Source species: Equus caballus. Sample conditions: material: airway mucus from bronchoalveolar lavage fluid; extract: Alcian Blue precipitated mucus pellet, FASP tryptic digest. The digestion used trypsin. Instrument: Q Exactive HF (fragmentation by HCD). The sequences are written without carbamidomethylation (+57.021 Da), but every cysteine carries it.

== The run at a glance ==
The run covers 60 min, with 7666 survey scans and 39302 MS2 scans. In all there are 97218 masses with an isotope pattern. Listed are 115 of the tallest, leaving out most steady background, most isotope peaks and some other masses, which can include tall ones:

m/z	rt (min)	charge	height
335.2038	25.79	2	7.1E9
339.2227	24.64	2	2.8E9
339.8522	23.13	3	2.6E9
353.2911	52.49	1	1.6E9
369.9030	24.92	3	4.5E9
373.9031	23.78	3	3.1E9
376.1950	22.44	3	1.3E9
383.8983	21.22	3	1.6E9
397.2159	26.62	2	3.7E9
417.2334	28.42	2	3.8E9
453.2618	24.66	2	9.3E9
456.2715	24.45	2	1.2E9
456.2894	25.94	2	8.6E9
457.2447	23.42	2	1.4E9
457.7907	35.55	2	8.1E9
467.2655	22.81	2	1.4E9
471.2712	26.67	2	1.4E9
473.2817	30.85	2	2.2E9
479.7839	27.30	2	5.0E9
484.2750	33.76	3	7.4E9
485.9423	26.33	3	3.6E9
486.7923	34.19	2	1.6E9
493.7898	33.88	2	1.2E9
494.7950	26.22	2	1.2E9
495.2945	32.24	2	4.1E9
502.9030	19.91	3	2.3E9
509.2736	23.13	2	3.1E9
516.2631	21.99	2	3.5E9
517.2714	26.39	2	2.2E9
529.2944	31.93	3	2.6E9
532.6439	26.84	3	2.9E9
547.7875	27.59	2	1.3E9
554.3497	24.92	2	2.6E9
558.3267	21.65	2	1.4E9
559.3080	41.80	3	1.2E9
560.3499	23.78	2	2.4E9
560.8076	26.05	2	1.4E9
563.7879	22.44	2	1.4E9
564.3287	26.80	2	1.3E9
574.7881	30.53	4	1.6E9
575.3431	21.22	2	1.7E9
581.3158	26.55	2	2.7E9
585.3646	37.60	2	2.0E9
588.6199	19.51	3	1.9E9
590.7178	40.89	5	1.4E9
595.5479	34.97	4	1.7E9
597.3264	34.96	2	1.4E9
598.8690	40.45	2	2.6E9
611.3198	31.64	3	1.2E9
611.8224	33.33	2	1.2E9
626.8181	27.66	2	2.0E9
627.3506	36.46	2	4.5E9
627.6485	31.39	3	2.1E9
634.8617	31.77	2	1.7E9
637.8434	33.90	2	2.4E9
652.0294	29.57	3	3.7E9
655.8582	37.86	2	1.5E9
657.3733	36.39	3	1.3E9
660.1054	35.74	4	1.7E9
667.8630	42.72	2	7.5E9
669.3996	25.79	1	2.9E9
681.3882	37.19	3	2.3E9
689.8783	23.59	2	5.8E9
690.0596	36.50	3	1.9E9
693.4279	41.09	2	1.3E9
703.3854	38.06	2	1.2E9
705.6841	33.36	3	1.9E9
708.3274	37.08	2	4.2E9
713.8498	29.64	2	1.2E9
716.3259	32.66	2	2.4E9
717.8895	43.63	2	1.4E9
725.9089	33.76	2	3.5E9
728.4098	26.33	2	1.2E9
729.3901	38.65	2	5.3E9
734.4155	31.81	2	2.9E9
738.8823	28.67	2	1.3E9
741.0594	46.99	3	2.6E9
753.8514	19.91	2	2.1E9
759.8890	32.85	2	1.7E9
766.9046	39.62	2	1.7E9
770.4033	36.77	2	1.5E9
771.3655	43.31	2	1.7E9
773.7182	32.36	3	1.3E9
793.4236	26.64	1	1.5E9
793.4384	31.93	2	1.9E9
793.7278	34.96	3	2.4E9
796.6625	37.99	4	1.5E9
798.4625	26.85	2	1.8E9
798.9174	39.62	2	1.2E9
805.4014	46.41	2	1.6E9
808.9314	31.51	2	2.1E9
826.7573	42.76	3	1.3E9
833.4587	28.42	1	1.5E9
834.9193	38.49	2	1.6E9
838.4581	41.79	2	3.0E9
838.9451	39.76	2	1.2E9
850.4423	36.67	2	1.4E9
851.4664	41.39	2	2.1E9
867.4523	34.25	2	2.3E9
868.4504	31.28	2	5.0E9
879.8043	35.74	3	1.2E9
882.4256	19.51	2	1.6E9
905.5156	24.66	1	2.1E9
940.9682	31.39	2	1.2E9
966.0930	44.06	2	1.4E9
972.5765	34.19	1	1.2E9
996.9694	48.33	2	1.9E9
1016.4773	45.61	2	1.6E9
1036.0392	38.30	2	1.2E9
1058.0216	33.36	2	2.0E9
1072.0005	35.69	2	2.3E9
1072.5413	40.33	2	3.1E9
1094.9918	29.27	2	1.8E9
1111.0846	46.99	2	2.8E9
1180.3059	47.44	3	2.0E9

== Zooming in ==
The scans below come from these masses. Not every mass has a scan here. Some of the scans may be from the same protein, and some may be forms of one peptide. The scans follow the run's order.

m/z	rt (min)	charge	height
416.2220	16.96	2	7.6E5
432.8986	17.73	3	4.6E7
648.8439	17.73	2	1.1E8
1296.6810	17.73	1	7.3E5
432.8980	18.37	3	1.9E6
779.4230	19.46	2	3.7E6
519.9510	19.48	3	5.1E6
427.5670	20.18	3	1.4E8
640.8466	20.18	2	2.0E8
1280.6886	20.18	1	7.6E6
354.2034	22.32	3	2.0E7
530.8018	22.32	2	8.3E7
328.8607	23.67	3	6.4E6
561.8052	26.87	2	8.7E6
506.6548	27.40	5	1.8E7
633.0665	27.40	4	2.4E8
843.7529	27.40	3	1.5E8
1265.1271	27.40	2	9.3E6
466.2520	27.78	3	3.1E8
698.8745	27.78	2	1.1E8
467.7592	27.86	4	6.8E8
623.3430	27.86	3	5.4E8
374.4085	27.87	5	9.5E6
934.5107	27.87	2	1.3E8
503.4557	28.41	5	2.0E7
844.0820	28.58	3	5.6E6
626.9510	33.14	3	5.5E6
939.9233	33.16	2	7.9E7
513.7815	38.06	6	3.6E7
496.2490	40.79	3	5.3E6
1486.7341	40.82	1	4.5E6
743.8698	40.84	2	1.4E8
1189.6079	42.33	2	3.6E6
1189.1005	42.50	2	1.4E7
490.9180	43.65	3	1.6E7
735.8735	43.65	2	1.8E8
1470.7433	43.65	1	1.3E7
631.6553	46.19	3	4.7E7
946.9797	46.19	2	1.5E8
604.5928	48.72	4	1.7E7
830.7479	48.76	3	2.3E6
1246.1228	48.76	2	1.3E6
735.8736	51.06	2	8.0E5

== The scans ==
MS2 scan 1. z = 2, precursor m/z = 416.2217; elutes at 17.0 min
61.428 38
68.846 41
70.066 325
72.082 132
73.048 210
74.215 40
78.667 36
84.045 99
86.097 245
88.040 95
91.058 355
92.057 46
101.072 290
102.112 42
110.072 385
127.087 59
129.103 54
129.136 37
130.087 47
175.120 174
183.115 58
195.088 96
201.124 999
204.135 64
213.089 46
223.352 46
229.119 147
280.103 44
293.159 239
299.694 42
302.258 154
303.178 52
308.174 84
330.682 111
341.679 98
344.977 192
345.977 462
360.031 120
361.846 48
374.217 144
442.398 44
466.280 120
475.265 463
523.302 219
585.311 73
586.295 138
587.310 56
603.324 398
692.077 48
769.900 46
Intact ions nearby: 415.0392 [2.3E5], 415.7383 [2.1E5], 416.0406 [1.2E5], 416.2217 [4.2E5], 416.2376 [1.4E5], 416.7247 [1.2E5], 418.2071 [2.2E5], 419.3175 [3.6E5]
Peptide candidates:
1. DLQTAQR - firm
Protein: Complement C3 (C3, A0A9L0RG95)
Explained peaks:
immonium Q-NH3: 84.045
immonium L/I: 86.097
a1: 88.040
immonium Q: 101.072
y1: 175.120
a2: 201.124
b2: 229.119
y5-H2O++: 293.159
y2: 303.178
y3: 374.217
y4: 475.265
y5-H2O: 585.311
y5-NH3: 586.295
y5: 603.324

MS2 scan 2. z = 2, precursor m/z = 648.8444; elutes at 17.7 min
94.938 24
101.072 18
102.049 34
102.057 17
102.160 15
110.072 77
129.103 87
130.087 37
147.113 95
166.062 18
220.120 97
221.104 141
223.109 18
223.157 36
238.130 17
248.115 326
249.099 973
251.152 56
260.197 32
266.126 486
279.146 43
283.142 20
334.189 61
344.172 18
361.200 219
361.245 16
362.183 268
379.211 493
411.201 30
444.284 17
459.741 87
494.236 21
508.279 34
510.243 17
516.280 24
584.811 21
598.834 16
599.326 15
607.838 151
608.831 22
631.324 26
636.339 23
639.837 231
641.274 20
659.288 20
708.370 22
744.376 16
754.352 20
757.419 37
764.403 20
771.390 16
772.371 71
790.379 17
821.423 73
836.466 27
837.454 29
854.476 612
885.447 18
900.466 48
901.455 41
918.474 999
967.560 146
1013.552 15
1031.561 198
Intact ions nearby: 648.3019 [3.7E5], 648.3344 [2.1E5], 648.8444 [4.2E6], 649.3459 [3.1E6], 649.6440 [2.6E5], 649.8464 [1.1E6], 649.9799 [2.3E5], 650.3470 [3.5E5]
Peptide candidates:
1. QHLPGQQM(+15.99)TLK - firm
Protein: Complement C3 (C3, A0A9L0RG95)
Explained peaks:
a1: 101.072
immonium H: 110.072
y1-H2O: 129.103
y1-NH3: 130.087
y1: 147.113
int(HL-CO): 223.157
a2: 238.130
b2-H2O: 248.115
b2-NH3: 249.099
int(HL): 251.152
y2: 260.197
b2: 266.126
int(PGQ): 283.142
b3-H2O: 361.200
y3: 361.245
b3-NH3: 362.183
b3: 379.211
int(PGQQ): 411.201
y4-CH4SO: 444.284
y8++: 459.741
y4: 508.279
b9-H2O++: 510.243
y9++: 516.280
y10++: 584.811
y5: 636.339
precursor-H2O++: 639.837
int(PGQQM(+15.99)T): 659.288
y7-CH4SO: 757.419
y6: 764.403
b7-H2O: 771.390
b7-NH3: 772.371
y7: 821.423
y8-CH4SO: 854.476
y8-H2O: 900.466
y8-NH3: 901.455
y8: 918.474
y9-CH4SO: 967.560
y9-H2O: 1013.552
y9: 1031.561

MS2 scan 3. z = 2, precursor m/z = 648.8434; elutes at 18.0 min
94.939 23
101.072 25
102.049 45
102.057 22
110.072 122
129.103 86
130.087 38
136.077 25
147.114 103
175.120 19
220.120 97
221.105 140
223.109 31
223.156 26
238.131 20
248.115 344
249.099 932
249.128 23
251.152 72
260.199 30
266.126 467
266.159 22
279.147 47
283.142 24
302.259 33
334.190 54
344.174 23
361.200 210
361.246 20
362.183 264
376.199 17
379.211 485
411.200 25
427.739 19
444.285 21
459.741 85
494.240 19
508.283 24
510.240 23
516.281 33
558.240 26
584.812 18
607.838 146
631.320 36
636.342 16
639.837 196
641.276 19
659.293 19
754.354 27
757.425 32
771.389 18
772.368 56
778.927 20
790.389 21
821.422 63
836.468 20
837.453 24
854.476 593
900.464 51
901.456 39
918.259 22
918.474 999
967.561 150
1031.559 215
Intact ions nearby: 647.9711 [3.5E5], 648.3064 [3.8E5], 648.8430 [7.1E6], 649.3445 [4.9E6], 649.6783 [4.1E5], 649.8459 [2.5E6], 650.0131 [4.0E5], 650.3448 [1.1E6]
Same precursor as scan 2 and at about the same time. Recurring here: that scan's y4, y5, y7, y8, y8++, y9, y9++ and y10++.
Peptide candidates:
1. QHLPGQQM(+15.99)TLK - firm
Protein: Complement C3 (C3, A0A9L0RG95)
Explained peaks:
a1: 101.072
immonium H: 110.072
y1-H2O: 129.103
y1-NH3: 130.087
y1: 147.114
int(HL-CO): 223.156
a2: 238.131
b2-H2O: 248.115
b2-NH3: 249.099
int(HL): 251.152
y2: 260.199
b2: 266.126
int(PGQ): 283.142
b3-H2O: 361.200
y3: 361.246
b3-NH3: 362.183
b3: 379.211
int(PGQQ): 411.200
y8-CH4SO++: 427.739
y4-CH4SO: 444.285
y8++: 459.741
y4: 508.283
b9-H2O++: 510.240
y9++: 516.281
int(PGQQM(+15.99)): 558.240
y10++: 584.812
y5: 636.342
precursor-H2O++: 639.837
y7-CH4SO: 757.425
b7-H2O: 771.389
y7: 821.422
y8-CH4SO: 854.476
y8-H2O: 900.464
y8-NH3: 901.456
y8: 918.474
y9-CH4SO: 967.561
y9: 1031.559

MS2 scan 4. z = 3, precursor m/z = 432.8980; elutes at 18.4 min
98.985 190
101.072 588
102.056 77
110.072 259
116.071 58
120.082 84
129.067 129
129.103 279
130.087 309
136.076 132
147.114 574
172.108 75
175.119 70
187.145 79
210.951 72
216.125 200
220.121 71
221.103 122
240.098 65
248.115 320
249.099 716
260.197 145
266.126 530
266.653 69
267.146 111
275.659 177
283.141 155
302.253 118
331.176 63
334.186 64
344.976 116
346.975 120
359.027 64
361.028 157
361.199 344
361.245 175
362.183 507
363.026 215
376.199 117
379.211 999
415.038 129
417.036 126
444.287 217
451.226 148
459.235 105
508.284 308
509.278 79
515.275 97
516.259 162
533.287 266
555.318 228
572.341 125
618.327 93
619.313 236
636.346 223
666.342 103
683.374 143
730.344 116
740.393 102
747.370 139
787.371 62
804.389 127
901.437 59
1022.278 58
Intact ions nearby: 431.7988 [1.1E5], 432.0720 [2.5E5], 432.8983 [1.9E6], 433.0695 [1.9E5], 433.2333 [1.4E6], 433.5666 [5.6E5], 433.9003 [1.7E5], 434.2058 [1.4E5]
Same neutral mass as scan 3, at another charge and at about the same time. The peaks in common include that scan's b2, b3, y1, y2, y3, y4 and y5.
Peptide candidates:
1. QHLPGQQM(+15.99)TLK - firm
Protein: Complement C3 (C3, A0A9L0RG95)
Explained peaks:
a1: 101.072
immonium H: 110.072
y1-H2O: 129.103
y1-NH3: 130.087
y1: 147.114
b2-H2O: 248.115
b2-NH3: 249.099
y2: 260.197
b2: 266.126
b5++: 267.146
int(PGQ): 283.141
b6++: 331.176
b3-H2O: 361.199
y3: 361.245
b3-NH3: 362.183
b3: 379.211
y4-CH4SO: 444.287
y8-NH3++: 451.226
b4-NH3: 459.235
y4: 508.284
b5-H2O: 515.275
b5-NH3: 516.259
b5: 533.287
y5-CH4SO: 572.341
y5-H2O: 618.327
y5-NH3: 619.313
y5: 636.346
y6-NH3: 747.370
y7-NH3: 804.389
y8-NH3: 901.437

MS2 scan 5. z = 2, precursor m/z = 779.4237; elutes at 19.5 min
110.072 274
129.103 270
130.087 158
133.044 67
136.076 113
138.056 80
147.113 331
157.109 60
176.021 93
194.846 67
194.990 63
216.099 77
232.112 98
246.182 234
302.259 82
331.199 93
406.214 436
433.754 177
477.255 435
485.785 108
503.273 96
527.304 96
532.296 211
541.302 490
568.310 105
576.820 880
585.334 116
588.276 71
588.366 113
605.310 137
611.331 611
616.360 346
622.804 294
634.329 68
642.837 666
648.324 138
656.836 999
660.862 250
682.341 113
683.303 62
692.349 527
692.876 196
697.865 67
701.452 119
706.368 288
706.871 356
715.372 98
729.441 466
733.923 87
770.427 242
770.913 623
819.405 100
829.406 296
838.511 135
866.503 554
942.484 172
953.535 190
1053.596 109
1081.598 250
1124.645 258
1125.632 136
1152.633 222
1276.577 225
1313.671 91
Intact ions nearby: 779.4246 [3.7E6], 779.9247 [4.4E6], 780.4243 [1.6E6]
Peptide candidates:
1. RAQFILHSQACVK - firm
Protein: Complement C3 (C3, A0A9L0RG95)
Explained peaks:
immonium H: 110.072
y1-H2O: 129.103
y1-NH3: 130.087
immonium C(cam): 133.044
y1: 147.113
int(SQ): 216.099
y2: 246.182
y3: 406.214
b7++: 433.754
y4: 477.255
b4: 503.273
b9-H2O++: 532.296
b9++: 541.302
b10-NH3++: 568.310
b10++: 576.820
a5: 588.366
y5: 605.310
b5: 616.360
b11-NH3++: 648.324
b11++: 656.836
y6: 692.349
a6: 701.452
b12++: 706.368
b12++ 13C: 706.871
b6: 729.441
precursor-NH3++: 770.913
y7: 829.406
a7: 838.511
b7: 866.503
y8: 942.484
b8: 953.535
a9: 1053.596
b9: 1081.598
a10: 1124.645
b10: 1152.633
y11-NH3: 1313.671

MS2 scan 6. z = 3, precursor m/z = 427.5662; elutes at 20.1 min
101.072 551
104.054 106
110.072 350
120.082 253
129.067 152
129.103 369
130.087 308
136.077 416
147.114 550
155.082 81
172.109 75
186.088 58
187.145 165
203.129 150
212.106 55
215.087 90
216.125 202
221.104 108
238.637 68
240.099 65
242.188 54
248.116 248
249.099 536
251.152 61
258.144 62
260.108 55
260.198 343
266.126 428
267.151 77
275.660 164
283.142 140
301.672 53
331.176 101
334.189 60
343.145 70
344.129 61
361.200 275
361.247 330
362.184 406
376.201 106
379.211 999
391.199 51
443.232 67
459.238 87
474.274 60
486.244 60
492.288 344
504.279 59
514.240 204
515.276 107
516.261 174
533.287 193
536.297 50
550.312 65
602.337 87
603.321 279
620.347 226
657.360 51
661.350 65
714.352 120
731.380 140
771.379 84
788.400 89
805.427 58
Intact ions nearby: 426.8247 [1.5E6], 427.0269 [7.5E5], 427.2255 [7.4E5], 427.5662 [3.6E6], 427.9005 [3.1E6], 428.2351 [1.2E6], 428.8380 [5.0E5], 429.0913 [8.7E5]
Compared with scan 4, this peptide measures about 16.00 Da lighter. Shared peaks include that scan's b2, b3, b5, b6++, y1, y2 and y3. Shifted by that mass: scan 4's y4 to 492.288, y5 to 620.347.
Peptide candidates:
1. QHLPGQQMTLK - firm
Protein: Complement C3 (C3, A0A9L0RG95)
Explained peaks:
a1: 101.072
immonium M: 104.054
immonium H: 110.072
y1-H2O: 129.103
y1-NH3: 130.087
y1: 147.114
int(PG): 155.082
int(GQ): 186.088
b4++: 238.637
y2-H2O: 242.188
b2-H2O: 248.116
b2-NH3: 249.099
int(HL): 251.152
b5-H2O++: 258.144
int(QM): 260.108
y2: 260.198
b2: 266.126
int(PGQ): 283.142
y5-H2O++: 301.672
b6++: 331.176
b3-H2O: 361.200
y3: 361.247
b3-NH3: 362.184
b3: 379.211
y8-NH3++: 443.232
b4-NH3: 459.238
y4-H2O: 474.274
y4: 492.288
b5-H2O: 515.276
b5-NH3: 516.261
b5: 533.287
y5-H2O: 602.337
y5-NH3: 603.321
y5: 620.347
b6: 661.350
y6-NH3: 731.380
y7-NH3: 788.400
y7: 805.427

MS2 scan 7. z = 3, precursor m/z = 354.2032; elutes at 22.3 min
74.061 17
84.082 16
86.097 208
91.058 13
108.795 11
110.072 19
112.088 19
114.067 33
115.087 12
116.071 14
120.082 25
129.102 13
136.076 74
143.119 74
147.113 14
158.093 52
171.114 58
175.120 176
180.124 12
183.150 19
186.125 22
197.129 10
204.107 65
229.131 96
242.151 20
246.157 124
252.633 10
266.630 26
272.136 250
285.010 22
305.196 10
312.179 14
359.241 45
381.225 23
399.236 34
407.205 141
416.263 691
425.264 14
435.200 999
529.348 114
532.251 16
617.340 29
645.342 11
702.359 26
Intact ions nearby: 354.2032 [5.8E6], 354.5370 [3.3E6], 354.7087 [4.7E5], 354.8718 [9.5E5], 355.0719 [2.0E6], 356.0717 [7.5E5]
Peptide candidates:
1. RDYPLGLAR - firm
Protein: Complement C3 (C3, A0A9L0RG95)
Explained peaks:
immonium L/I: 86.097
immonium R-NH3: 112.088
immonium Y: 136.076
int(LG-CO): 143.119
y1-NH3: 158.093
int(LG): 171.114
y1: 175.120
y3++: 180.124
y2-NH3: 229.131
int(GLA): 242.151
y2: 246.157
b4++: 266.630
b2: 272.136
y3: 359.241
y4-NH3: 399.236
a3: 407.205
y4: 416.263
b3: 435.200
y5: 529.348
b4: 532.251
a5: 617.340
b5: 645.342
b6: 702.359

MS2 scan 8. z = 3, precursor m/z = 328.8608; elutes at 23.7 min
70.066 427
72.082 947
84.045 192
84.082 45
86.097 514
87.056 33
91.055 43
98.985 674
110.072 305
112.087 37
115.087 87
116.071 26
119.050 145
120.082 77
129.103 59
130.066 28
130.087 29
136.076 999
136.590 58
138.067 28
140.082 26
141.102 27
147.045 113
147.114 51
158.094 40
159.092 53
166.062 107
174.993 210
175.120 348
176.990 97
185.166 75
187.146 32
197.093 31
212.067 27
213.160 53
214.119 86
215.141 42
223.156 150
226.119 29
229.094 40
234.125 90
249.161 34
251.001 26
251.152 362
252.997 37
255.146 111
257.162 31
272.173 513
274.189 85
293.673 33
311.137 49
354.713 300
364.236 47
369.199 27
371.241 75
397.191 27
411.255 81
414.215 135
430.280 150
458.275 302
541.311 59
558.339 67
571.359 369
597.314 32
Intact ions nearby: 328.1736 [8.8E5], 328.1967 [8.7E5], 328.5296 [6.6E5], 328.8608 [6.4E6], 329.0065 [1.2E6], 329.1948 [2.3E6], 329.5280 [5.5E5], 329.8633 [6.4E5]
Peptide candidates:
1. YLHLSVPR - firm
Protein: Complement C3 (C3, A0A9L0RG95)
Explained peaks:
immonium P: 70.066
immonium V: 72.082
immonium L/I: 86.097
immonium H: 110.072
immonium R-NH3: 112.087
immonium Y: 136.076
y2++: 136.590
y1-NH3: 158.094
y1: 175.120
int(LH-CO): 223.156
a2: 249.161
int(LH): 251.152
y2-NH3: 255.146
y2: 272.173
y6++: 354.713
int(LHL): 364.236
y3: 371.241
y7++: 411.255
b3: 414.215
y4: 458.275
y5: 571.359

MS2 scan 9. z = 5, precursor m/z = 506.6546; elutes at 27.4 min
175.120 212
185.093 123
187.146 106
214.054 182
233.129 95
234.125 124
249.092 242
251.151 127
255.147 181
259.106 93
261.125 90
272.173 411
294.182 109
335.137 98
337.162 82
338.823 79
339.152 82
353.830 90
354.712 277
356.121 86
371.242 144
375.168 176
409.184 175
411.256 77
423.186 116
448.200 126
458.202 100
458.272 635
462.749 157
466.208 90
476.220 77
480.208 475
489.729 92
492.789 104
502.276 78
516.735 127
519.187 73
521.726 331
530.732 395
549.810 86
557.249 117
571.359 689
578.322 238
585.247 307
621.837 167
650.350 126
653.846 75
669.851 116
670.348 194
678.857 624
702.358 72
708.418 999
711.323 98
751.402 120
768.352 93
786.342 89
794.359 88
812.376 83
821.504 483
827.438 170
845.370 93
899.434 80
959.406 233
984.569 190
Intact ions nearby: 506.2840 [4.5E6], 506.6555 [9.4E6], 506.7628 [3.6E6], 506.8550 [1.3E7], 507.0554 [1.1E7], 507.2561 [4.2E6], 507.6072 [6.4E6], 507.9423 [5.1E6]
Compared with scan 8, the neutral mass is about 1544.68 Da heavier. Recurring here: that scan's y1, y2, y3, y4, y5, y6++ and y7++.
Peptide candidates:
1. TM(+15.99)QAHPYNTLGGSGNYLHLSVPR - firm
Protein: Complement C3 (C3, A0A9L0RG95)
Explained peaks:
y1: 175.120
b2-CH4SO: 185.093
int(PY-CO): 233.129
b2: 249.092
int(LH): 251.151
y2-NH3: 255.147
int(SGN): 259.106
int(PY): 261.125
y2: 272.173
int(GNY): 335.137
int(QAH): 337.162
y6++: 354.712
y3: 371.242
int(PYN): 375.168
y7++: 411.256
b7++: 423.186
y4: 458.272
int(PYNT): 476.220
b8++: 480.208
y8++: 492.789
b9-H2O++: 521.726
b9++: 530.732
y9++: 549.810
a5: 557.249
y5: 571.359
y10++: 578.322
b5: 585.247
y11++: 621.837
y12++: 650.350
y13-H2O++: 669.851
y13-NH3++: 670.348
y13++: 678.857
y6: 708.418
y7: 821.504
b7: 845.370
b8: 959.406
y8: 984.569

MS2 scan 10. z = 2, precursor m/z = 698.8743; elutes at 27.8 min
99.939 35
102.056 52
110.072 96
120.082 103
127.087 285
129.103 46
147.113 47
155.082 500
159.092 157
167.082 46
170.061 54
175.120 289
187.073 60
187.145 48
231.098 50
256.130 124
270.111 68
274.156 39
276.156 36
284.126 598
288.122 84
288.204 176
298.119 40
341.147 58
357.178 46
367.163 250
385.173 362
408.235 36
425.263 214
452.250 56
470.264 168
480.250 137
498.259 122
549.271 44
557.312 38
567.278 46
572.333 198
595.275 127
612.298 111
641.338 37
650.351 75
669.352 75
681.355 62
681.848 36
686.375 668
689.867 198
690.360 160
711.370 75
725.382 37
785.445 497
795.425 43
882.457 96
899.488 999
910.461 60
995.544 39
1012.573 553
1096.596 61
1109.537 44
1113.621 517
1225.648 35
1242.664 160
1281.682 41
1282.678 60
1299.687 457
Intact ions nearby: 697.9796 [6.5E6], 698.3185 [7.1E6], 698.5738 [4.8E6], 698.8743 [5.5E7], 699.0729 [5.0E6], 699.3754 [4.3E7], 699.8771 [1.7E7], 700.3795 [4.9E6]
Peptide candidates:
1. PGETLNVNFHLR - firm
Protein: Complement C3 (C3, A0A9L0RG95)
Explained peaks:
immonium E: 102.056
immonium H: 110.072
immonium F: 120.082
a2: 127.087
b2: 155.082
y1: 175.120
int(GE): 187.073
int(ET): 231.098
a3: 256.130
int(GET-H2O): 270.111
b3: 284.126
int(GET): 288.122
y2: 288.204
a4: 357.178
b4-H2O: 367.163
b4: 385.173
y3-NH3: 408.235
y3: 425.263
a5: 470.264
b5-H2O: 480.250
b5: 498.259
y9++: 557.312
y4: 572.333
b6-NH3: 595.275
b6: 612.298
y11-H2O++: 641.338
y11++: 650.351
y5-NH3: 669.352
y5: 686.375
precursor-H2O++: 689.867
precursor-NH3++: 690.360
b7: 711.370
y6: 785.445
y7-NH3: 882.457
y7: 899.488
y8-NH3: 995.544
y8: 1012.573
y9-NH3: 1096.596
b10: 1109.537
y9: 1113.621
y10-NH3: 1225.648
y10: 1242.664
y11-H2O: 1281.682
y11-H2O 13C: 1282.678
y11: 1299.687

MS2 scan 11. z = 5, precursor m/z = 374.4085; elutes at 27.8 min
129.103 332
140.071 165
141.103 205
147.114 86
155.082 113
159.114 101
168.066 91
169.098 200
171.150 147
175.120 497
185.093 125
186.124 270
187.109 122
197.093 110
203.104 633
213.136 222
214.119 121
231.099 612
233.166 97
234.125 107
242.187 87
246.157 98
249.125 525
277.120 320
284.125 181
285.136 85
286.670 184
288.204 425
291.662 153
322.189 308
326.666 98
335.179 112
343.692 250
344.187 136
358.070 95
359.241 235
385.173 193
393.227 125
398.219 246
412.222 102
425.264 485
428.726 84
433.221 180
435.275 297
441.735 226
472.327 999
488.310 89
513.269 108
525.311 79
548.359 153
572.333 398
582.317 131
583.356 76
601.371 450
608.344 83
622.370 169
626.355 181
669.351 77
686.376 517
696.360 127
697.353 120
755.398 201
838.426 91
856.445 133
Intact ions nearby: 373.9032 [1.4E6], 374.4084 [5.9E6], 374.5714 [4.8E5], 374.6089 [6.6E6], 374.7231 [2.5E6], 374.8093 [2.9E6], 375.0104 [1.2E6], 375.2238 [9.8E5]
Compared with scan 10, the neutral mass is about 471.27 Da heavier. Shared peaks include scan 10's y1, y2, y3, y4 and y5. Shifted by that mass: that scan's b2 to 626.355 (b6 here), b3 to 755.398 (b7 here), b4 to 856.445 (b8 here).
Peptide candidates:
1. TELKPGETLNVNFHLR - firm
Protein: Complement C3 (C3, A0A9L0RG95)
Explained peaks:
int(PG): 155.082
y1: 175.120
int(NV-CO): 186.124
a2: 203.104
y3++: 213.136
int(NV): 214.119
b2: 231.099
int(LK): 242.187
int(PGE): 284.125
int(FH): 285.136
y4++: 286.670
y2: 288.204
y5-NH3++: 335.179
y5++: 343.692
b3: 344.187
int(PGET): 385.173
y6++: 393.227
int(FHL): 398.219
int(KPGE): 412.222
y3: 425.264
b8++: 428.726
y7-NH3++: 441.735
y4: 572.333
b6-H2O: 608.344
b6: 626.355
y5-NH3: 669.351
y5: 686.376
b7: 755.398
b8: 856.445

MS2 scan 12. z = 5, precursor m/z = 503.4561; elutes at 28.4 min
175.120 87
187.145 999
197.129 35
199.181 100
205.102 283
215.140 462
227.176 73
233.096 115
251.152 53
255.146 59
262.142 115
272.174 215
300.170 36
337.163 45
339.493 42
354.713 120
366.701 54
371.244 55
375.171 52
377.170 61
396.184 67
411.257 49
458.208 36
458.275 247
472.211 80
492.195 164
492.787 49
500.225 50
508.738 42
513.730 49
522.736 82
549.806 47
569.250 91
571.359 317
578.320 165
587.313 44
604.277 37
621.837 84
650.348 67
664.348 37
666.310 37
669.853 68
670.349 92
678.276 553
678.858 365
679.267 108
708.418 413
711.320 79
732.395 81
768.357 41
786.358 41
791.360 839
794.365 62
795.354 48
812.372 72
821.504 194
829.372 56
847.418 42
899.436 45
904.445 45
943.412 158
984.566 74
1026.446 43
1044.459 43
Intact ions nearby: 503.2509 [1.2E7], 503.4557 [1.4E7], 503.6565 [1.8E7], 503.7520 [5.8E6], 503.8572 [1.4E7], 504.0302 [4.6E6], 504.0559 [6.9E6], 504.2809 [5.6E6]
Relative to scan 9, the neutral mass is about 15.99 Da lighter. Shared peaks include that scan's y7++, y8, y8++, y9++, y10++, y11++, y12++ and y13++. Shifted by that mass, divided by the ion's charge: that scan's b2 to 233.096, b5 to 569.250, b7 to 829.372, b8 to 943.412, b8++ to 472.211.
Peptide candidates:
1. TMQAHPYNTLGGSGNYLHLSVPR - firm
Protein: Complement C3 (C3, A0A9L0RG95)
Explained peaks:
y1: 175.120
int(TL-CO): 187.145
int(VP): 197.129
a2: 205.102
int(TL): 215.140
b2: 233.096
int(LH): 251.152
y2-NH3: 255.146
y2: 272.174
int(QAH): 337.163
y6++: 354.713
y3: 371.244
int(PYN): 375.171
y7++: 411.257
y4: 458.275
b8++: 472.211
y8++: 492.787
b9-H2O++: 513.730
b9++: 522.736
y9++: 549.806
b5: 569.250
y5: 571.359
y10++: 578.320
y11++: 621.837
y12++: 650.348
b6: 666.310
y13-H2O++: 669.853
y13-NH3++: 670.349
y13++: 678.858
y6: 708.418
y7: 821.504
b7: 829.372
b8: 943.412
y8: 984.566
b9-H2O: 1026.446
b9: 1044.459

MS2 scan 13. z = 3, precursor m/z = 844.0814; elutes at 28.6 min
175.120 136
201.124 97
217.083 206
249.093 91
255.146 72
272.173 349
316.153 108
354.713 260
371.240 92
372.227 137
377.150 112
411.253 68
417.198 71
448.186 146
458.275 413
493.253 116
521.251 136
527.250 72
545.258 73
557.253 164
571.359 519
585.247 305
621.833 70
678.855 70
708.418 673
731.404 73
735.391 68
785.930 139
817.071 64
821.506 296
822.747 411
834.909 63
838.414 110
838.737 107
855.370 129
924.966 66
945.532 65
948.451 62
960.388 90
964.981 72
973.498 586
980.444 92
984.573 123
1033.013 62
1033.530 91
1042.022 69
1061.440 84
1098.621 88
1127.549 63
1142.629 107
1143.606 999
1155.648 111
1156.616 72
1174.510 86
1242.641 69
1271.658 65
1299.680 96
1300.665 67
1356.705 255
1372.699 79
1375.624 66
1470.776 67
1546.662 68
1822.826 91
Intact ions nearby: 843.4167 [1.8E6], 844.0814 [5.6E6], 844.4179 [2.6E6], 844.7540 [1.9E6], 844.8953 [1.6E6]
Compared with scan 9, this peptide measures about 0.99 Da heavier. The peaks in common include scan 9's y5, y6, y6++, y7, y7++, y8, y11++ and y13++. Shifted by that mass: that scan's b8 to 960.388.
Peptide candidates:
1. TM(+15.99)QAHPYN(+0.98)TLGGSGNYLHLSVPR - firm
Protein: Complement C3 (C3, A0A9L0RG95)
Explained peaks:
y1: 175.120
int(LS): 201.124
int(N(+0.98)T): 217.083
b2: 249.093
y2-NH3: 255.146
y2: 272.173
y6++: 354.713
y3: 371.240
b3: 377.150
y7++: 411.253
b4: 448.186
y4: 458.275
b5-CH4SO: 521.251
a5: 557.253
y5: 571.359
b5: 585.247
y11++: 621.833
y13++: 678.855
y6: 708.418
y14++: 735.391
y15++: 785.930
y7: 821.506
precursor-CH4SO+++: 822.747
y16-NH3++: 834.909
precursor-NH3+++: 838.414
b16++: 855.370
y17++: 924.966
b8: 960.388
y18-NH3++: 964.981
y18++: 973.498
b18++: 980.444
y8: 984.573
y19-H2O++: 1033.013
y19++: 1042.022
b9: 1061.440
y9: 1098.621
y10: 1155.648
b10: 1174.510
y11: 1242.641
y12: 1299.680
y13: 1356.705
b15: 1546.662
b17: 1822.826

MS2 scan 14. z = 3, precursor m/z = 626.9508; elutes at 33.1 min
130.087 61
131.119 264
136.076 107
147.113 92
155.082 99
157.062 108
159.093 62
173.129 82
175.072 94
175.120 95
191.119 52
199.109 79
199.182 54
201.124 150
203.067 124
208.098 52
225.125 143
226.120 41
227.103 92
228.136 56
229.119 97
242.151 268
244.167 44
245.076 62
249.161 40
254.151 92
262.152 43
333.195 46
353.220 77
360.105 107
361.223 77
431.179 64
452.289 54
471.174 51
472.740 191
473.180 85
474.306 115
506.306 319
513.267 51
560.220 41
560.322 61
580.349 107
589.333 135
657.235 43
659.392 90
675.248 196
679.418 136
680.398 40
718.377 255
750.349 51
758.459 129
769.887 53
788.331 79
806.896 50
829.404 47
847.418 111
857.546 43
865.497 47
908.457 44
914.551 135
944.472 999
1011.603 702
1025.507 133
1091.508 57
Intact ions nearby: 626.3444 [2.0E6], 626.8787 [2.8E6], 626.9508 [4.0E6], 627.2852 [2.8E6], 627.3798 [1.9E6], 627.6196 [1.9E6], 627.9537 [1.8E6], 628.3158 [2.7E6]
Peptide candidates:
1. SDLDEDIM(+15.99)PEEDIVSR - firm
Protein: Complement C3 (C3, A0A9L0RG95)
Explained peaks:
a2: 175.072
y1: 175.120
b2: 203.067
y2: 262.152
int(DED): 360.105
y3: 361.223
b4: 431.179
int(PEED): 471.174
y8++: 472.740
y4: 474.306
b5: 560.220
y5: 589.333
b6-H2O: 657.235
b6: 675.248
y6: 718.377
b7: 788.331
y7-H2O: 829.404
y7: 847.418
y8: 944.472
y9: 1091.508
Looks chimeric with: LQPGVVVQVWK [z=2] - y1 147.113, b2 242.151, y2 333.195, y4 560.322, y5 659.392, y6 758.459, y8 914.551, y9 1011.603

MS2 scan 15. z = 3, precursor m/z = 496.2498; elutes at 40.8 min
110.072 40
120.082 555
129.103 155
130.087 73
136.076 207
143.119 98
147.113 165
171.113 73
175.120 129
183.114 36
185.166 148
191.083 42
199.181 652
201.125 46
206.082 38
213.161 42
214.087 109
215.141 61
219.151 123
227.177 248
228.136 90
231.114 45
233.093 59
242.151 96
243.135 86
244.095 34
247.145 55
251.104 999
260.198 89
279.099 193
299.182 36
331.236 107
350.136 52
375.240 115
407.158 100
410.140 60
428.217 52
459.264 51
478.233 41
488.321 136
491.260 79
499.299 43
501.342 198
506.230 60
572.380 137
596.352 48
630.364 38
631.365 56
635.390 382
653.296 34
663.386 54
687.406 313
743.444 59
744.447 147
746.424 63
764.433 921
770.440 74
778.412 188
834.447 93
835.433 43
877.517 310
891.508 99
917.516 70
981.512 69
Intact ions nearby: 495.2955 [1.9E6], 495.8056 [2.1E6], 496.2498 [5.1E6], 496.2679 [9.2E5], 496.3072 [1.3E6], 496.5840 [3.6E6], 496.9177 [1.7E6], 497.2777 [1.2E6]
Peptide candidates:
1. DYAGVFM(+15.99)DAGLALK - firm
Protein: Complement C3 (C3, A0A9L0RG95)
Explained peaks:
immonium F: 120.082
y1-H2O: 129.103
y1-NH3: 130.087
immonium Y: 136.076
y1: 147.113
int(AGV): 228.136
int(AGL): 242.151
int(DAG): 244.095
a2: 251.104
y2: 260.198
b2: 279.099
y3: 331.236
b3: 350.136
b4: 407.158
int(FM(+15.99)D): 410.140
y9-CH4SO++: 459.264
a5: 478.233
y9++: 491.260
y5: 501.342
b5: 506.230
y6: 572.380
b6: 653.296
y7: 687.406
y8-CH4SO: 770.440
y8: 834.447
y9-CH4SO: 917.516
y9: 981.512
Looks chimeric with: ILEFLSLR [z=2] - y1 175.120, b2 227.177, y3 375.240, y4 488.321, y5 635.390, y6 764.433, y7 877.517

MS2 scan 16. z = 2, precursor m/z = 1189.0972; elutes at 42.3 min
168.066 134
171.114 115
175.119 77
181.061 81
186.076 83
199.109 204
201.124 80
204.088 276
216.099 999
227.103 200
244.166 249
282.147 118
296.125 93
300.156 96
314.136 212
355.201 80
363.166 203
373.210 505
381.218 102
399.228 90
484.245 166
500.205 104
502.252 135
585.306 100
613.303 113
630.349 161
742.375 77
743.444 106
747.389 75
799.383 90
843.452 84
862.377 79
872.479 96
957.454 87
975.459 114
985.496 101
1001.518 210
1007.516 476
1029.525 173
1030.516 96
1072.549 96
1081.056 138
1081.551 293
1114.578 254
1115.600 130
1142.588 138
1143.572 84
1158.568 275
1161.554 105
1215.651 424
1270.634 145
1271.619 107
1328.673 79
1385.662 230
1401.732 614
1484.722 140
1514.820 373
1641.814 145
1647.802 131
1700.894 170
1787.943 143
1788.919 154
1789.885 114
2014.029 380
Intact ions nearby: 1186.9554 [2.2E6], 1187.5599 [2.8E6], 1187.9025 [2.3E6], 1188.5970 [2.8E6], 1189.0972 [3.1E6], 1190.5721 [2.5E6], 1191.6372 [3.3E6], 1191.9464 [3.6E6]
Peptide candidates:
1. SQFPESWLWTIEELKEPEK selected as M+1 - firm
Protein: Complement C3 (C3, A0A9L0RG95)
Explained peaks:
int(PE-CO): 199.109
b2: 216.099
int(PE): 227.103
int(PES-H2O): 296.125
int(PES): 314.136
y3-H2O: 355.201
b3: 363.166
y3: 373.210
y4-H2O: 484.245
y4: 502.252
int(PESWL): 613.303
y5: 630.349
int(PESWLW): 799.383
b7: 862.377
y7: 872.479
b8-H2O: 957.454
b8: 975.459
y8: 1001.518
y16++: 1007.516
y17-NH3++: 1072.549
y17++: 1081.056
y17++ 13C: 1081.551
b9: 1161.554
y10: 1215.651
y11: 1401.732
y12: 1514.820
y13: 1700.894
y14: 1787.943
y16: 2014.029

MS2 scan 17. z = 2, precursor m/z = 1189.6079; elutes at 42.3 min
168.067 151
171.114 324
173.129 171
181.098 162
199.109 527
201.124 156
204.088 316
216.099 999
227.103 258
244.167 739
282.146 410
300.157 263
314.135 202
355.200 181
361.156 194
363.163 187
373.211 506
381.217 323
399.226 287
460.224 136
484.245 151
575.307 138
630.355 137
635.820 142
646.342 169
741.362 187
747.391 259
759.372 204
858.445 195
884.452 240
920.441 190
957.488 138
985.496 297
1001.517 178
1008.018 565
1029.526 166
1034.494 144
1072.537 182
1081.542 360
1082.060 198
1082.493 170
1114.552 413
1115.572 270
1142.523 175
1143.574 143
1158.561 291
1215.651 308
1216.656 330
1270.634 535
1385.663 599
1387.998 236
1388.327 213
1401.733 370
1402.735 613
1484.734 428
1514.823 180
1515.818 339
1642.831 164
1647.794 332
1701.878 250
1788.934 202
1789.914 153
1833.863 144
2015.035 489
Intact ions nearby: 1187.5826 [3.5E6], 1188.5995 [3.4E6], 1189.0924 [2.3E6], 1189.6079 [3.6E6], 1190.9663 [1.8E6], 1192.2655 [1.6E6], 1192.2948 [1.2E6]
Peptide candidates:
1. SQFPESWLWTIEELKEPEK selected as M+2 - firm
Protein: Complement C3 (C3, A0A9L0RG95)
Explained peaks:
b2: 216.099
y3-H2O: 355.200
b3: 363.163
y3: 373.211
b4: 460.224
y4-H2O: 484.245
y5: 630.355
y8: 1001.517
y17-NH3++: 1072.537
y10: 1215.651
y10 13C: 1216.656
y11: 1401.733
y11 13C: 1402.735
y12: 1514.823
y12 13C: 1515.818

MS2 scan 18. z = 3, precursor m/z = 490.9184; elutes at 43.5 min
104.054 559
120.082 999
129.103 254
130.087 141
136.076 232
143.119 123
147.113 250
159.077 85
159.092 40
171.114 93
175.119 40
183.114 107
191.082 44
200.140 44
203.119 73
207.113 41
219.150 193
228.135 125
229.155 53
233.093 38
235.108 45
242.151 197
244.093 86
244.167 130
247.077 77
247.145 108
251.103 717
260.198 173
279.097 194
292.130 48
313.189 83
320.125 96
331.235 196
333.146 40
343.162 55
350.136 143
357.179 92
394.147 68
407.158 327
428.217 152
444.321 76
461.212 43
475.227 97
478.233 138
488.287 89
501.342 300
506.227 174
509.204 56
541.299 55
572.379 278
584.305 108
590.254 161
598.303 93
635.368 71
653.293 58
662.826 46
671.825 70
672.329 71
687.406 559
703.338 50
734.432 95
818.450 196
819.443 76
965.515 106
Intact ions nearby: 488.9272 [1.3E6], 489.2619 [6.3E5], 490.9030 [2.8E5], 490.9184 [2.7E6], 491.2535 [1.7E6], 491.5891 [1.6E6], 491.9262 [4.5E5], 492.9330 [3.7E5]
Relative to scan 15, this peptide measures about 15.99 Da lighter. Recurring here: scan 15's b5, b6, y1, y2, y3, y5, y6 and y7. Shifted by that mass: that scan's y8 to 818.450, y9 to 965.515.
Peptide candidates:
1. DYAGVFMDAGLALK - firm
Protein: Complement C3 (C3, A0A9L0RG95)
Explained peaks:
immonium M: 104.054
immonium F: 120.082
y1-H2O: 129.103
y1-NH3: 130.087
immonium Y: 136.076
int(GL-CO): 143.119
y1: 147.113
int(GL): 171.114
int(YA-CO): 207.113
int(VF-CO): 219.150
int(AGV): 228.135
int(YA): 235.108
int(AGL): 242.151
int(DAG): 244.093
int(MD): 247.077
int(VF): 247.145
a2: 251.103
y2: 260.198
b2: 279.097
int(YAG): 292.130
int(AGLA): 313.189
y3: 331.235
b3: 350.136
int(DAGL): 357.179
int(FMD): 394.147
b4: 407.158
y4: 444.321
a5: 478.233
y5: 501.342
b5: 506.227
y6: 572.379
b6: 653.293
y7: 687.406
y8: 818.450
y9: 965.515

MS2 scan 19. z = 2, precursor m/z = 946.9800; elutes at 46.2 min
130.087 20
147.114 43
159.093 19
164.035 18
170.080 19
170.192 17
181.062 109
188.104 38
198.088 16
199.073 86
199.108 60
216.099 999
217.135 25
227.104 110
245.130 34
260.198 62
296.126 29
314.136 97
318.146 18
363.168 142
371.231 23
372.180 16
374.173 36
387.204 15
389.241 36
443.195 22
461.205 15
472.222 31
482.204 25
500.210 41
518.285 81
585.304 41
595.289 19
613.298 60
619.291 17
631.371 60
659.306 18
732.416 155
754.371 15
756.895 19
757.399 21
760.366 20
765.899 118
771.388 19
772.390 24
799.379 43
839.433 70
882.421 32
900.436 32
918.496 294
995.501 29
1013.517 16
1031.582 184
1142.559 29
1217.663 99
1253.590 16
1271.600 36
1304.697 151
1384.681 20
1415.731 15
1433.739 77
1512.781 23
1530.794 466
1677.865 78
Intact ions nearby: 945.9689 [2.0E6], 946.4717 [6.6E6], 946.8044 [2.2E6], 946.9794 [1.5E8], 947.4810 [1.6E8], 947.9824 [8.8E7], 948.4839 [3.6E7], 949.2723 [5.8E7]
Peptide candidates:
1. SQFPESWLWTIEELK - firm
Protein: Complement C3 (C3, A0A9L0RG95)
Explained peaks:
y1-NH3: 130.087
y1: 147.114
immonium W: 159.093
a2: 188.104
b2-H2O: 198.088
b2-NH3: 199.073
int(PE-CO): 199.108
b2: 216.099
int(FP-CO): 217.135
int(PE): 227.104
int(FP): 245.130
y2: 260.198
int(PES-H2O): 296.126
int(PES): 314.136
b3: 363.168
y3-H2O: 371.231
int(IEE): 372.180
int(FPE): 374.173
int(SWL): 387.204
y3: 389.241
b4-NH3: 443.195
int(FPES): 461.205
y4: 518.285
int(PESWL): 613.298
y5: 631.371
y6: 732.416
y12-H2O++: 756.895
y12-H2O++ 13C: 757.399
y12++: 765.899
int(PESWLW): 799.379
y13++: 839.433
y7: 918.496
y8: 1031.582
y9: 1217.663
y10: 1304.697
y11-H2O: 1415.731
y11: 1433.739
y12-H2O: 1512.781
y12: 1530.794
y13: 1677.865

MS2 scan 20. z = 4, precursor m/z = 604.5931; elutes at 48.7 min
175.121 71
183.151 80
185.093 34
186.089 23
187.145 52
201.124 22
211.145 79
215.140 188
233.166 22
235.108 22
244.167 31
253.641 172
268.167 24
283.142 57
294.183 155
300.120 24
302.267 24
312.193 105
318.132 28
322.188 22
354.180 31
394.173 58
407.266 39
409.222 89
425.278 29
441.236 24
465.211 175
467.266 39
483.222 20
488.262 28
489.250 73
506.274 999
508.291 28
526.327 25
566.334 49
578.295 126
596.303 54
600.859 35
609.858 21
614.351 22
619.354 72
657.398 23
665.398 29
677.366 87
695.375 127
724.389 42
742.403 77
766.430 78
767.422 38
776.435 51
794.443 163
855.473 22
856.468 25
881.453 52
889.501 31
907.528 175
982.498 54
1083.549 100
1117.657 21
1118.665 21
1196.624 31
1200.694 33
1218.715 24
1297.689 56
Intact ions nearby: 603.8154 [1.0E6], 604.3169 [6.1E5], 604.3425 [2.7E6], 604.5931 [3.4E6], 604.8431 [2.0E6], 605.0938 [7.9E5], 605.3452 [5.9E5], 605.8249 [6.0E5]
Peptide candidates:
1. EPGQALVVLPLTITTDFIPSFR selected as M+1 - firm
Protein: Complement C3 (C3, A0A9L0RG95)
Explained peaks:
y1: 175.121
int(LP-CO): 183.151
int(PS): 185.093
int(GQ): 186.089
int(LT-CO): 187.145
int(LP): 211.145
int(LT): 215.140
int(SF): 235.108
y4++: 253.641
int(PGQ): 283.142
int(PLT-H2O): 294.183
int(TTD-H2O): 300.120
int(PLT): 312.193
int(TTD): 318.132
y2: 322.188
int(PGQA): 354.180
b4-H2O: 394.173
y3: 409.222
int(LPLT): 425.278
y7++: 441.236
b5-H2O: 465.211
int(PGQAL): 467.266
b5: 483.222
y4-H2O: 488.262
y4-NH3: 489.250
y4: 506.274
int(PLTIT): 526.327
int(PGQALV): 566.334
b6-H2O: 578.295
b6: 596.303
y5: 619.354
b7-H2O: 677.366
b7: 695.375
y6: 766.430
b8-H2O: 776.435
b8: 794.443
y7: 881.453
b9: 907.528
y8: 982.498
y9: 1083.549
b11: 1117.657
b11 13C: 1118.665
y10: 1196.624
b12-H2O: 1200.694
b12: 1218.715
y11: 1297.689

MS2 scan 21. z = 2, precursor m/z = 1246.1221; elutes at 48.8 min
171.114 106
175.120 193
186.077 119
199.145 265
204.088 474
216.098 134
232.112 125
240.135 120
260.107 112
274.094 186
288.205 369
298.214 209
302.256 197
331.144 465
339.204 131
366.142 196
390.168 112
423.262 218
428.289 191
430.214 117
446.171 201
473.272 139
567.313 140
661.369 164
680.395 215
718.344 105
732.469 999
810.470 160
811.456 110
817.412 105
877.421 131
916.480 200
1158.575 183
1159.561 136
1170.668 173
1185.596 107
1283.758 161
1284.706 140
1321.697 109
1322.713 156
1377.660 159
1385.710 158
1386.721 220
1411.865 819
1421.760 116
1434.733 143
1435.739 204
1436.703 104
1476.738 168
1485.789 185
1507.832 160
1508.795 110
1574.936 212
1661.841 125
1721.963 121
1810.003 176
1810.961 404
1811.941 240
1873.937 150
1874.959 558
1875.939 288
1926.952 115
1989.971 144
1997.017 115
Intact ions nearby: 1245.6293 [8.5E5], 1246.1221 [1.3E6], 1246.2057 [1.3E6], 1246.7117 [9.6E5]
Peptide candidates:
1. GICVADPYEVTVM(+15.99)LDFFIDLR selected as M+2 - good
Protein: Complement C3 (C3, A0A9L0RG95)
Explained peaks:
b2: 171.114
y1: 175.120
y2: 288.205
b3: 331.144
b4: 430.214
y9: 1185.596
y11: 1385.710
y11 13C: 1386.721
y15: 1873.937

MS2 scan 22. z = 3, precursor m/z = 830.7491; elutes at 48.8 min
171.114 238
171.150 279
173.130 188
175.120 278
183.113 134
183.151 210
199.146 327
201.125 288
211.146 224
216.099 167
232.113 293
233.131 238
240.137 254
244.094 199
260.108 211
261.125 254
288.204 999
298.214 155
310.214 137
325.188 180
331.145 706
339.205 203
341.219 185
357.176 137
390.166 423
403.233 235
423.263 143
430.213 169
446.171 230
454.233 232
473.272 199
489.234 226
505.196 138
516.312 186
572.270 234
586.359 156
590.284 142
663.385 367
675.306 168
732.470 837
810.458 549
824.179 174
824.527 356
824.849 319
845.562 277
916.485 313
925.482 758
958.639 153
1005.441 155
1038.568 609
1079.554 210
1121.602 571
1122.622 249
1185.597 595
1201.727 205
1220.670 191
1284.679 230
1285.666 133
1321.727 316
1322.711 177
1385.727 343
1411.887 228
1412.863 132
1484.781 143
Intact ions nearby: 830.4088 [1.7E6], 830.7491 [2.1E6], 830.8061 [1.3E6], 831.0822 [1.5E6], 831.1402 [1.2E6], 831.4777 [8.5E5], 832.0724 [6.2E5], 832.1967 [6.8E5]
Peptide candidates:
1. GICVADPYEVTVM(+15.99)LDFFIDLR selected as M+1 - firm
Protein: Complement C3 (C3, A0A9L0RG95)
Explained peaks:
b2: 171.114
y1: 175.120
y2: 288.204
b3: 331.145
int(PYE): 390.166
y3: 403.233
b4: 430.213
int(CVAD): 446.171
int(PYEV): 489.234
int(DPYE): 505.196
y4: 516.312
int(PYEVT): 590.284
y5: 663.385
y6: 810.458
y7: 925.482
b9: 1005.441
y8: 1038.568
y9-CH4SO: 1121.602
y9: 1185.597
y10-CH4SO: 1220.670
y10: 1284.679
y11-CH4SO: 1321.727
y11: 1385.727
y12: 1484.781

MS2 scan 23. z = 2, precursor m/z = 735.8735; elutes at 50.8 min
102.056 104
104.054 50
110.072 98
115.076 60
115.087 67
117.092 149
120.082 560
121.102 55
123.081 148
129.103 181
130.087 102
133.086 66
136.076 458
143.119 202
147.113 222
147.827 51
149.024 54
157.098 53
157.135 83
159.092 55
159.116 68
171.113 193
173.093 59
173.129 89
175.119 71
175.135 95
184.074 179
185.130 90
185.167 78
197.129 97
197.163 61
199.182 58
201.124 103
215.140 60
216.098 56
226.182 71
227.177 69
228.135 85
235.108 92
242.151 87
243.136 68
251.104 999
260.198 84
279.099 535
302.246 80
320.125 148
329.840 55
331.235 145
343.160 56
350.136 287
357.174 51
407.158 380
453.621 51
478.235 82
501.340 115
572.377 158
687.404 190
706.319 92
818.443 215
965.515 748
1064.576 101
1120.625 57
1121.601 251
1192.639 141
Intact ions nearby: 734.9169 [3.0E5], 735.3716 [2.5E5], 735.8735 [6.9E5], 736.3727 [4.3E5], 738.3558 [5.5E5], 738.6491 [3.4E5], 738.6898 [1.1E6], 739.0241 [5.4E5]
The same neutral mass as scan 18, at another charge, but 7 min later. Recurring here: that scan's y1, y2, y3, y5, y6, y7, y8 and y9.
Peptide candidates:
1. DYAGVFMDAGLALK - firm
Protein: Complement C3 (C3, A0A9L0RG95)
Explained peaks:
immonium M: 104.054
immonium F: 120.082
y1-H2O: 129.103
y1-NH3: 130.087
immonium Y: 136.076
int(GL-CO): 143.119
y1: 147.113
int(GV): 157.098
int(LA-CO): 157.135
int(GL): 171.113
int(LA): 185.130
int(AGV): 228.135
int(YA): 235.108
int(AGL): 242.151
a2: 251.104
y2: 260.198
b2: 279.099
y3: 331.235
b3: 350.136
b4: 407.158
y5: 501.340
y6: 572.377
y7: 687.404
y8: 818.443
y9: 965.515
y10: 1064.576
y11: 1121.601
y12: 1192.639

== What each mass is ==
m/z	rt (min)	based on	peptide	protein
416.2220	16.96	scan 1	DLQTAQR	Complement C3 (A0A9L0RG95)
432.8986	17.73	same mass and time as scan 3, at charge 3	QHLPGQQM(+15.99)TLK	Complement C3 (A0A9L0RG95)
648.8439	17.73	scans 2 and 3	QHLPGQQM(+15.99)TLK	Complement C3 (A0A9L0RG95)
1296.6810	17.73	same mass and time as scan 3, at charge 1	QHLPGQQM(+15.99)TLK	Complement C3 (A0A9L0RG95)
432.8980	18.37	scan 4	QHLPGQQM(+15.99)TLK	Complement C3 (A0A9L0RG95)
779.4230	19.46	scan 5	RAQFILHSQACVK	Complement C3 (A0A9L0RG95)
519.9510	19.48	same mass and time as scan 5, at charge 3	RAQFILHSQACVK	Complement C3 (A0A9L0RG95)
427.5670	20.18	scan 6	QHLPGQQMTLK	Complement C3 (A0A9L0RG95)
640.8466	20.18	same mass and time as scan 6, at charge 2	QHLPGQQMTLK	Complement C3 (A0A9L0RG95)
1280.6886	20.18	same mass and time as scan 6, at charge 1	QHLPGQQMTLK	Complement C3 (A0A9L0RG95)
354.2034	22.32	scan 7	RDYPLGLAR	Complement C3 (A0A9L0RG95)
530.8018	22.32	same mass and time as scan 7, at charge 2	RDYPLGLAR	Complement C3 (A0A9L0RG95)
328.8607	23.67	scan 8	YLHLSVPR	Complement C3 (A0A9L0RG95)
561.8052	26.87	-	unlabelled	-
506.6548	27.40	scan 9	TM(+15.99)QAHPYNTLGGSGNYLHLSVPR	Complement C3 (A0A9L0RG95)
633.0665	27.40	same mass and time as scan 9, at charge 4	TM(+15.99)QAHPYNTLGGSGNYLHLSVPR	Complement C3 (A0A9L0RG95)
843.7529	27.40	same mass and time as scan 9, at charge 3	TM(+15.99)QAHPYNTLGGSGNYLHLSVPR	Complement C3 (A0A9L0RG95)
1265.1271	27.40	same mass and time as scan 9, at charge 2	TM(+15.99)QAHPYNTLGGSGNYLHLSVPR	Complement C3 (A0A9L0RG95)
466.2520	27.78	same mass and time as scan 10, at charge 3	PGETLNVNFHLR	Complement C3 (A0A9L0RG95)
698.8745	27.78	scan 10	PGETLNVNFHLR	Complement C3 (A0A9L0RG95)
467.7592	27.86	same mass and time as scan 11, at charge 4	TELKPGETLNVNFHLR	Complement C3 (A0A9L0RG95)
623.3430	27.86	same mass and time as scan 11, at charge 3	TELKPGETLNVNFHLR	Complement C3 (A0A9L0RG95)
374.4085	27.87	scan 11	TELKPGETLNVNFHLR	Complement C3 (A0A9L0RG95)
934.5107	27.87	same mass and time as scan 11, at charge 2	TELKPGETLNVNFHLR	Complement C3 (A0A9L0RG95)
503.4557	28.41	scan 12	TMQAHPYNTLGGSGNYLHLSVPR	Complement C3 (A0A9L0RG95)
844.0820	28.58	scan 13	TM(+15.99)QAHPYN(+0.98)TLGGSGNYLHLSVPR	Complement C3 (A0A9L0RG95)
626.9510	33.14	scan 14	SDLDEDIM(+15.99)PEEDIVSR	Complement C3 (A0A9L0RG95)
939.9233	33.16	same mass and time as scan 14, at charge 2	SDLDEDIM(+15.99)PEEDIVSR	Complement C3 (A0A9L0RG95)
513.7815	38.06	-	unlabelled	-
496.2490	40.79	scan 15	DYAGVFM(+15.99)DAGLALK	Complement C3 (A0A9L0RG95)
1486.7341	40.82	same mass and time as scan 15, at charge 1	DYAGVFM(+15.99)DAGLALK	Complement C3 (A0A9L0RG95)
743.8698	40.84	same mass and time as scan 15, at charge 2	DYAGVFM(+15.99)DAGLALK	Complement C3 (A0A9L0RG95)
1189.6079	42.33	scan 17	SQFPESWLWTIEELKEPEK selected as M+2	Complement C3 (A0A9L0RG95)
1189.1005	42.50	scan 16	SQFPESWLWTIEELKEPEK selected as M+1	Complement C3 (A0A9L0RG95)
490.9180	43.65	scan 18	DYAGVFMDAGLALK	Complement C3 (A0A9L0RG95)
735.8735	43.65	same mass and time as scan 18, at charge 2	DYAGVFMDAGLALK	Complement C3 (A0A9L0RG95)
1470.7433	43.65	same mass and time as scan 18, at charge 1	DYAGVFMDAGLALK	Complement C3 (A0A9L0RG95)
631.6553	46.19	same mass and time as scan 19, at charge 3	SQFPESWLWTIEELK	Complement C3 (A0A9L0RG95)
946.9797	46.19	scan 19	SQFPESWLWTIEELK	Complement C3 (A0A9L0RG95)
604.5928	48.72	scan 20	EPGQALVVLPLTITTDFIPSFR selected as M+1	Complement C3 (A0A9L0RG95)
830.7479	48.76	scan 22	GICVADPYEVTVM(+15.99)LDFFIDLR selected as M+1	Complement C3 (A0A9L0RG95)
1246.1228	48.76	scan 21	GICVADPYEVTVM(+15.99)LDFFIDLR selected as M+2	Complement C3 (A0A9L0RG95)
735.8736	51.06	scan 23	DYAGVFMDAGLALK	Complement C3 (A0A9L0RG95)

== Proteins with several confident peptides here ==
- Scans 1, 2, 3, 4, 5, 6, 7, 8, 9, 10, 11, 12, 13, 14, 15, 16, 17, 18, 19, 20, 21, 22 and 23: 14 peptides of Complement C3 (C3, A0A9L0RG95). These scans cover residues 512-550, 581-602, 646-656, 706-719, 723-729, 783-795, 813-856 and 887-907 of its 1736 residues.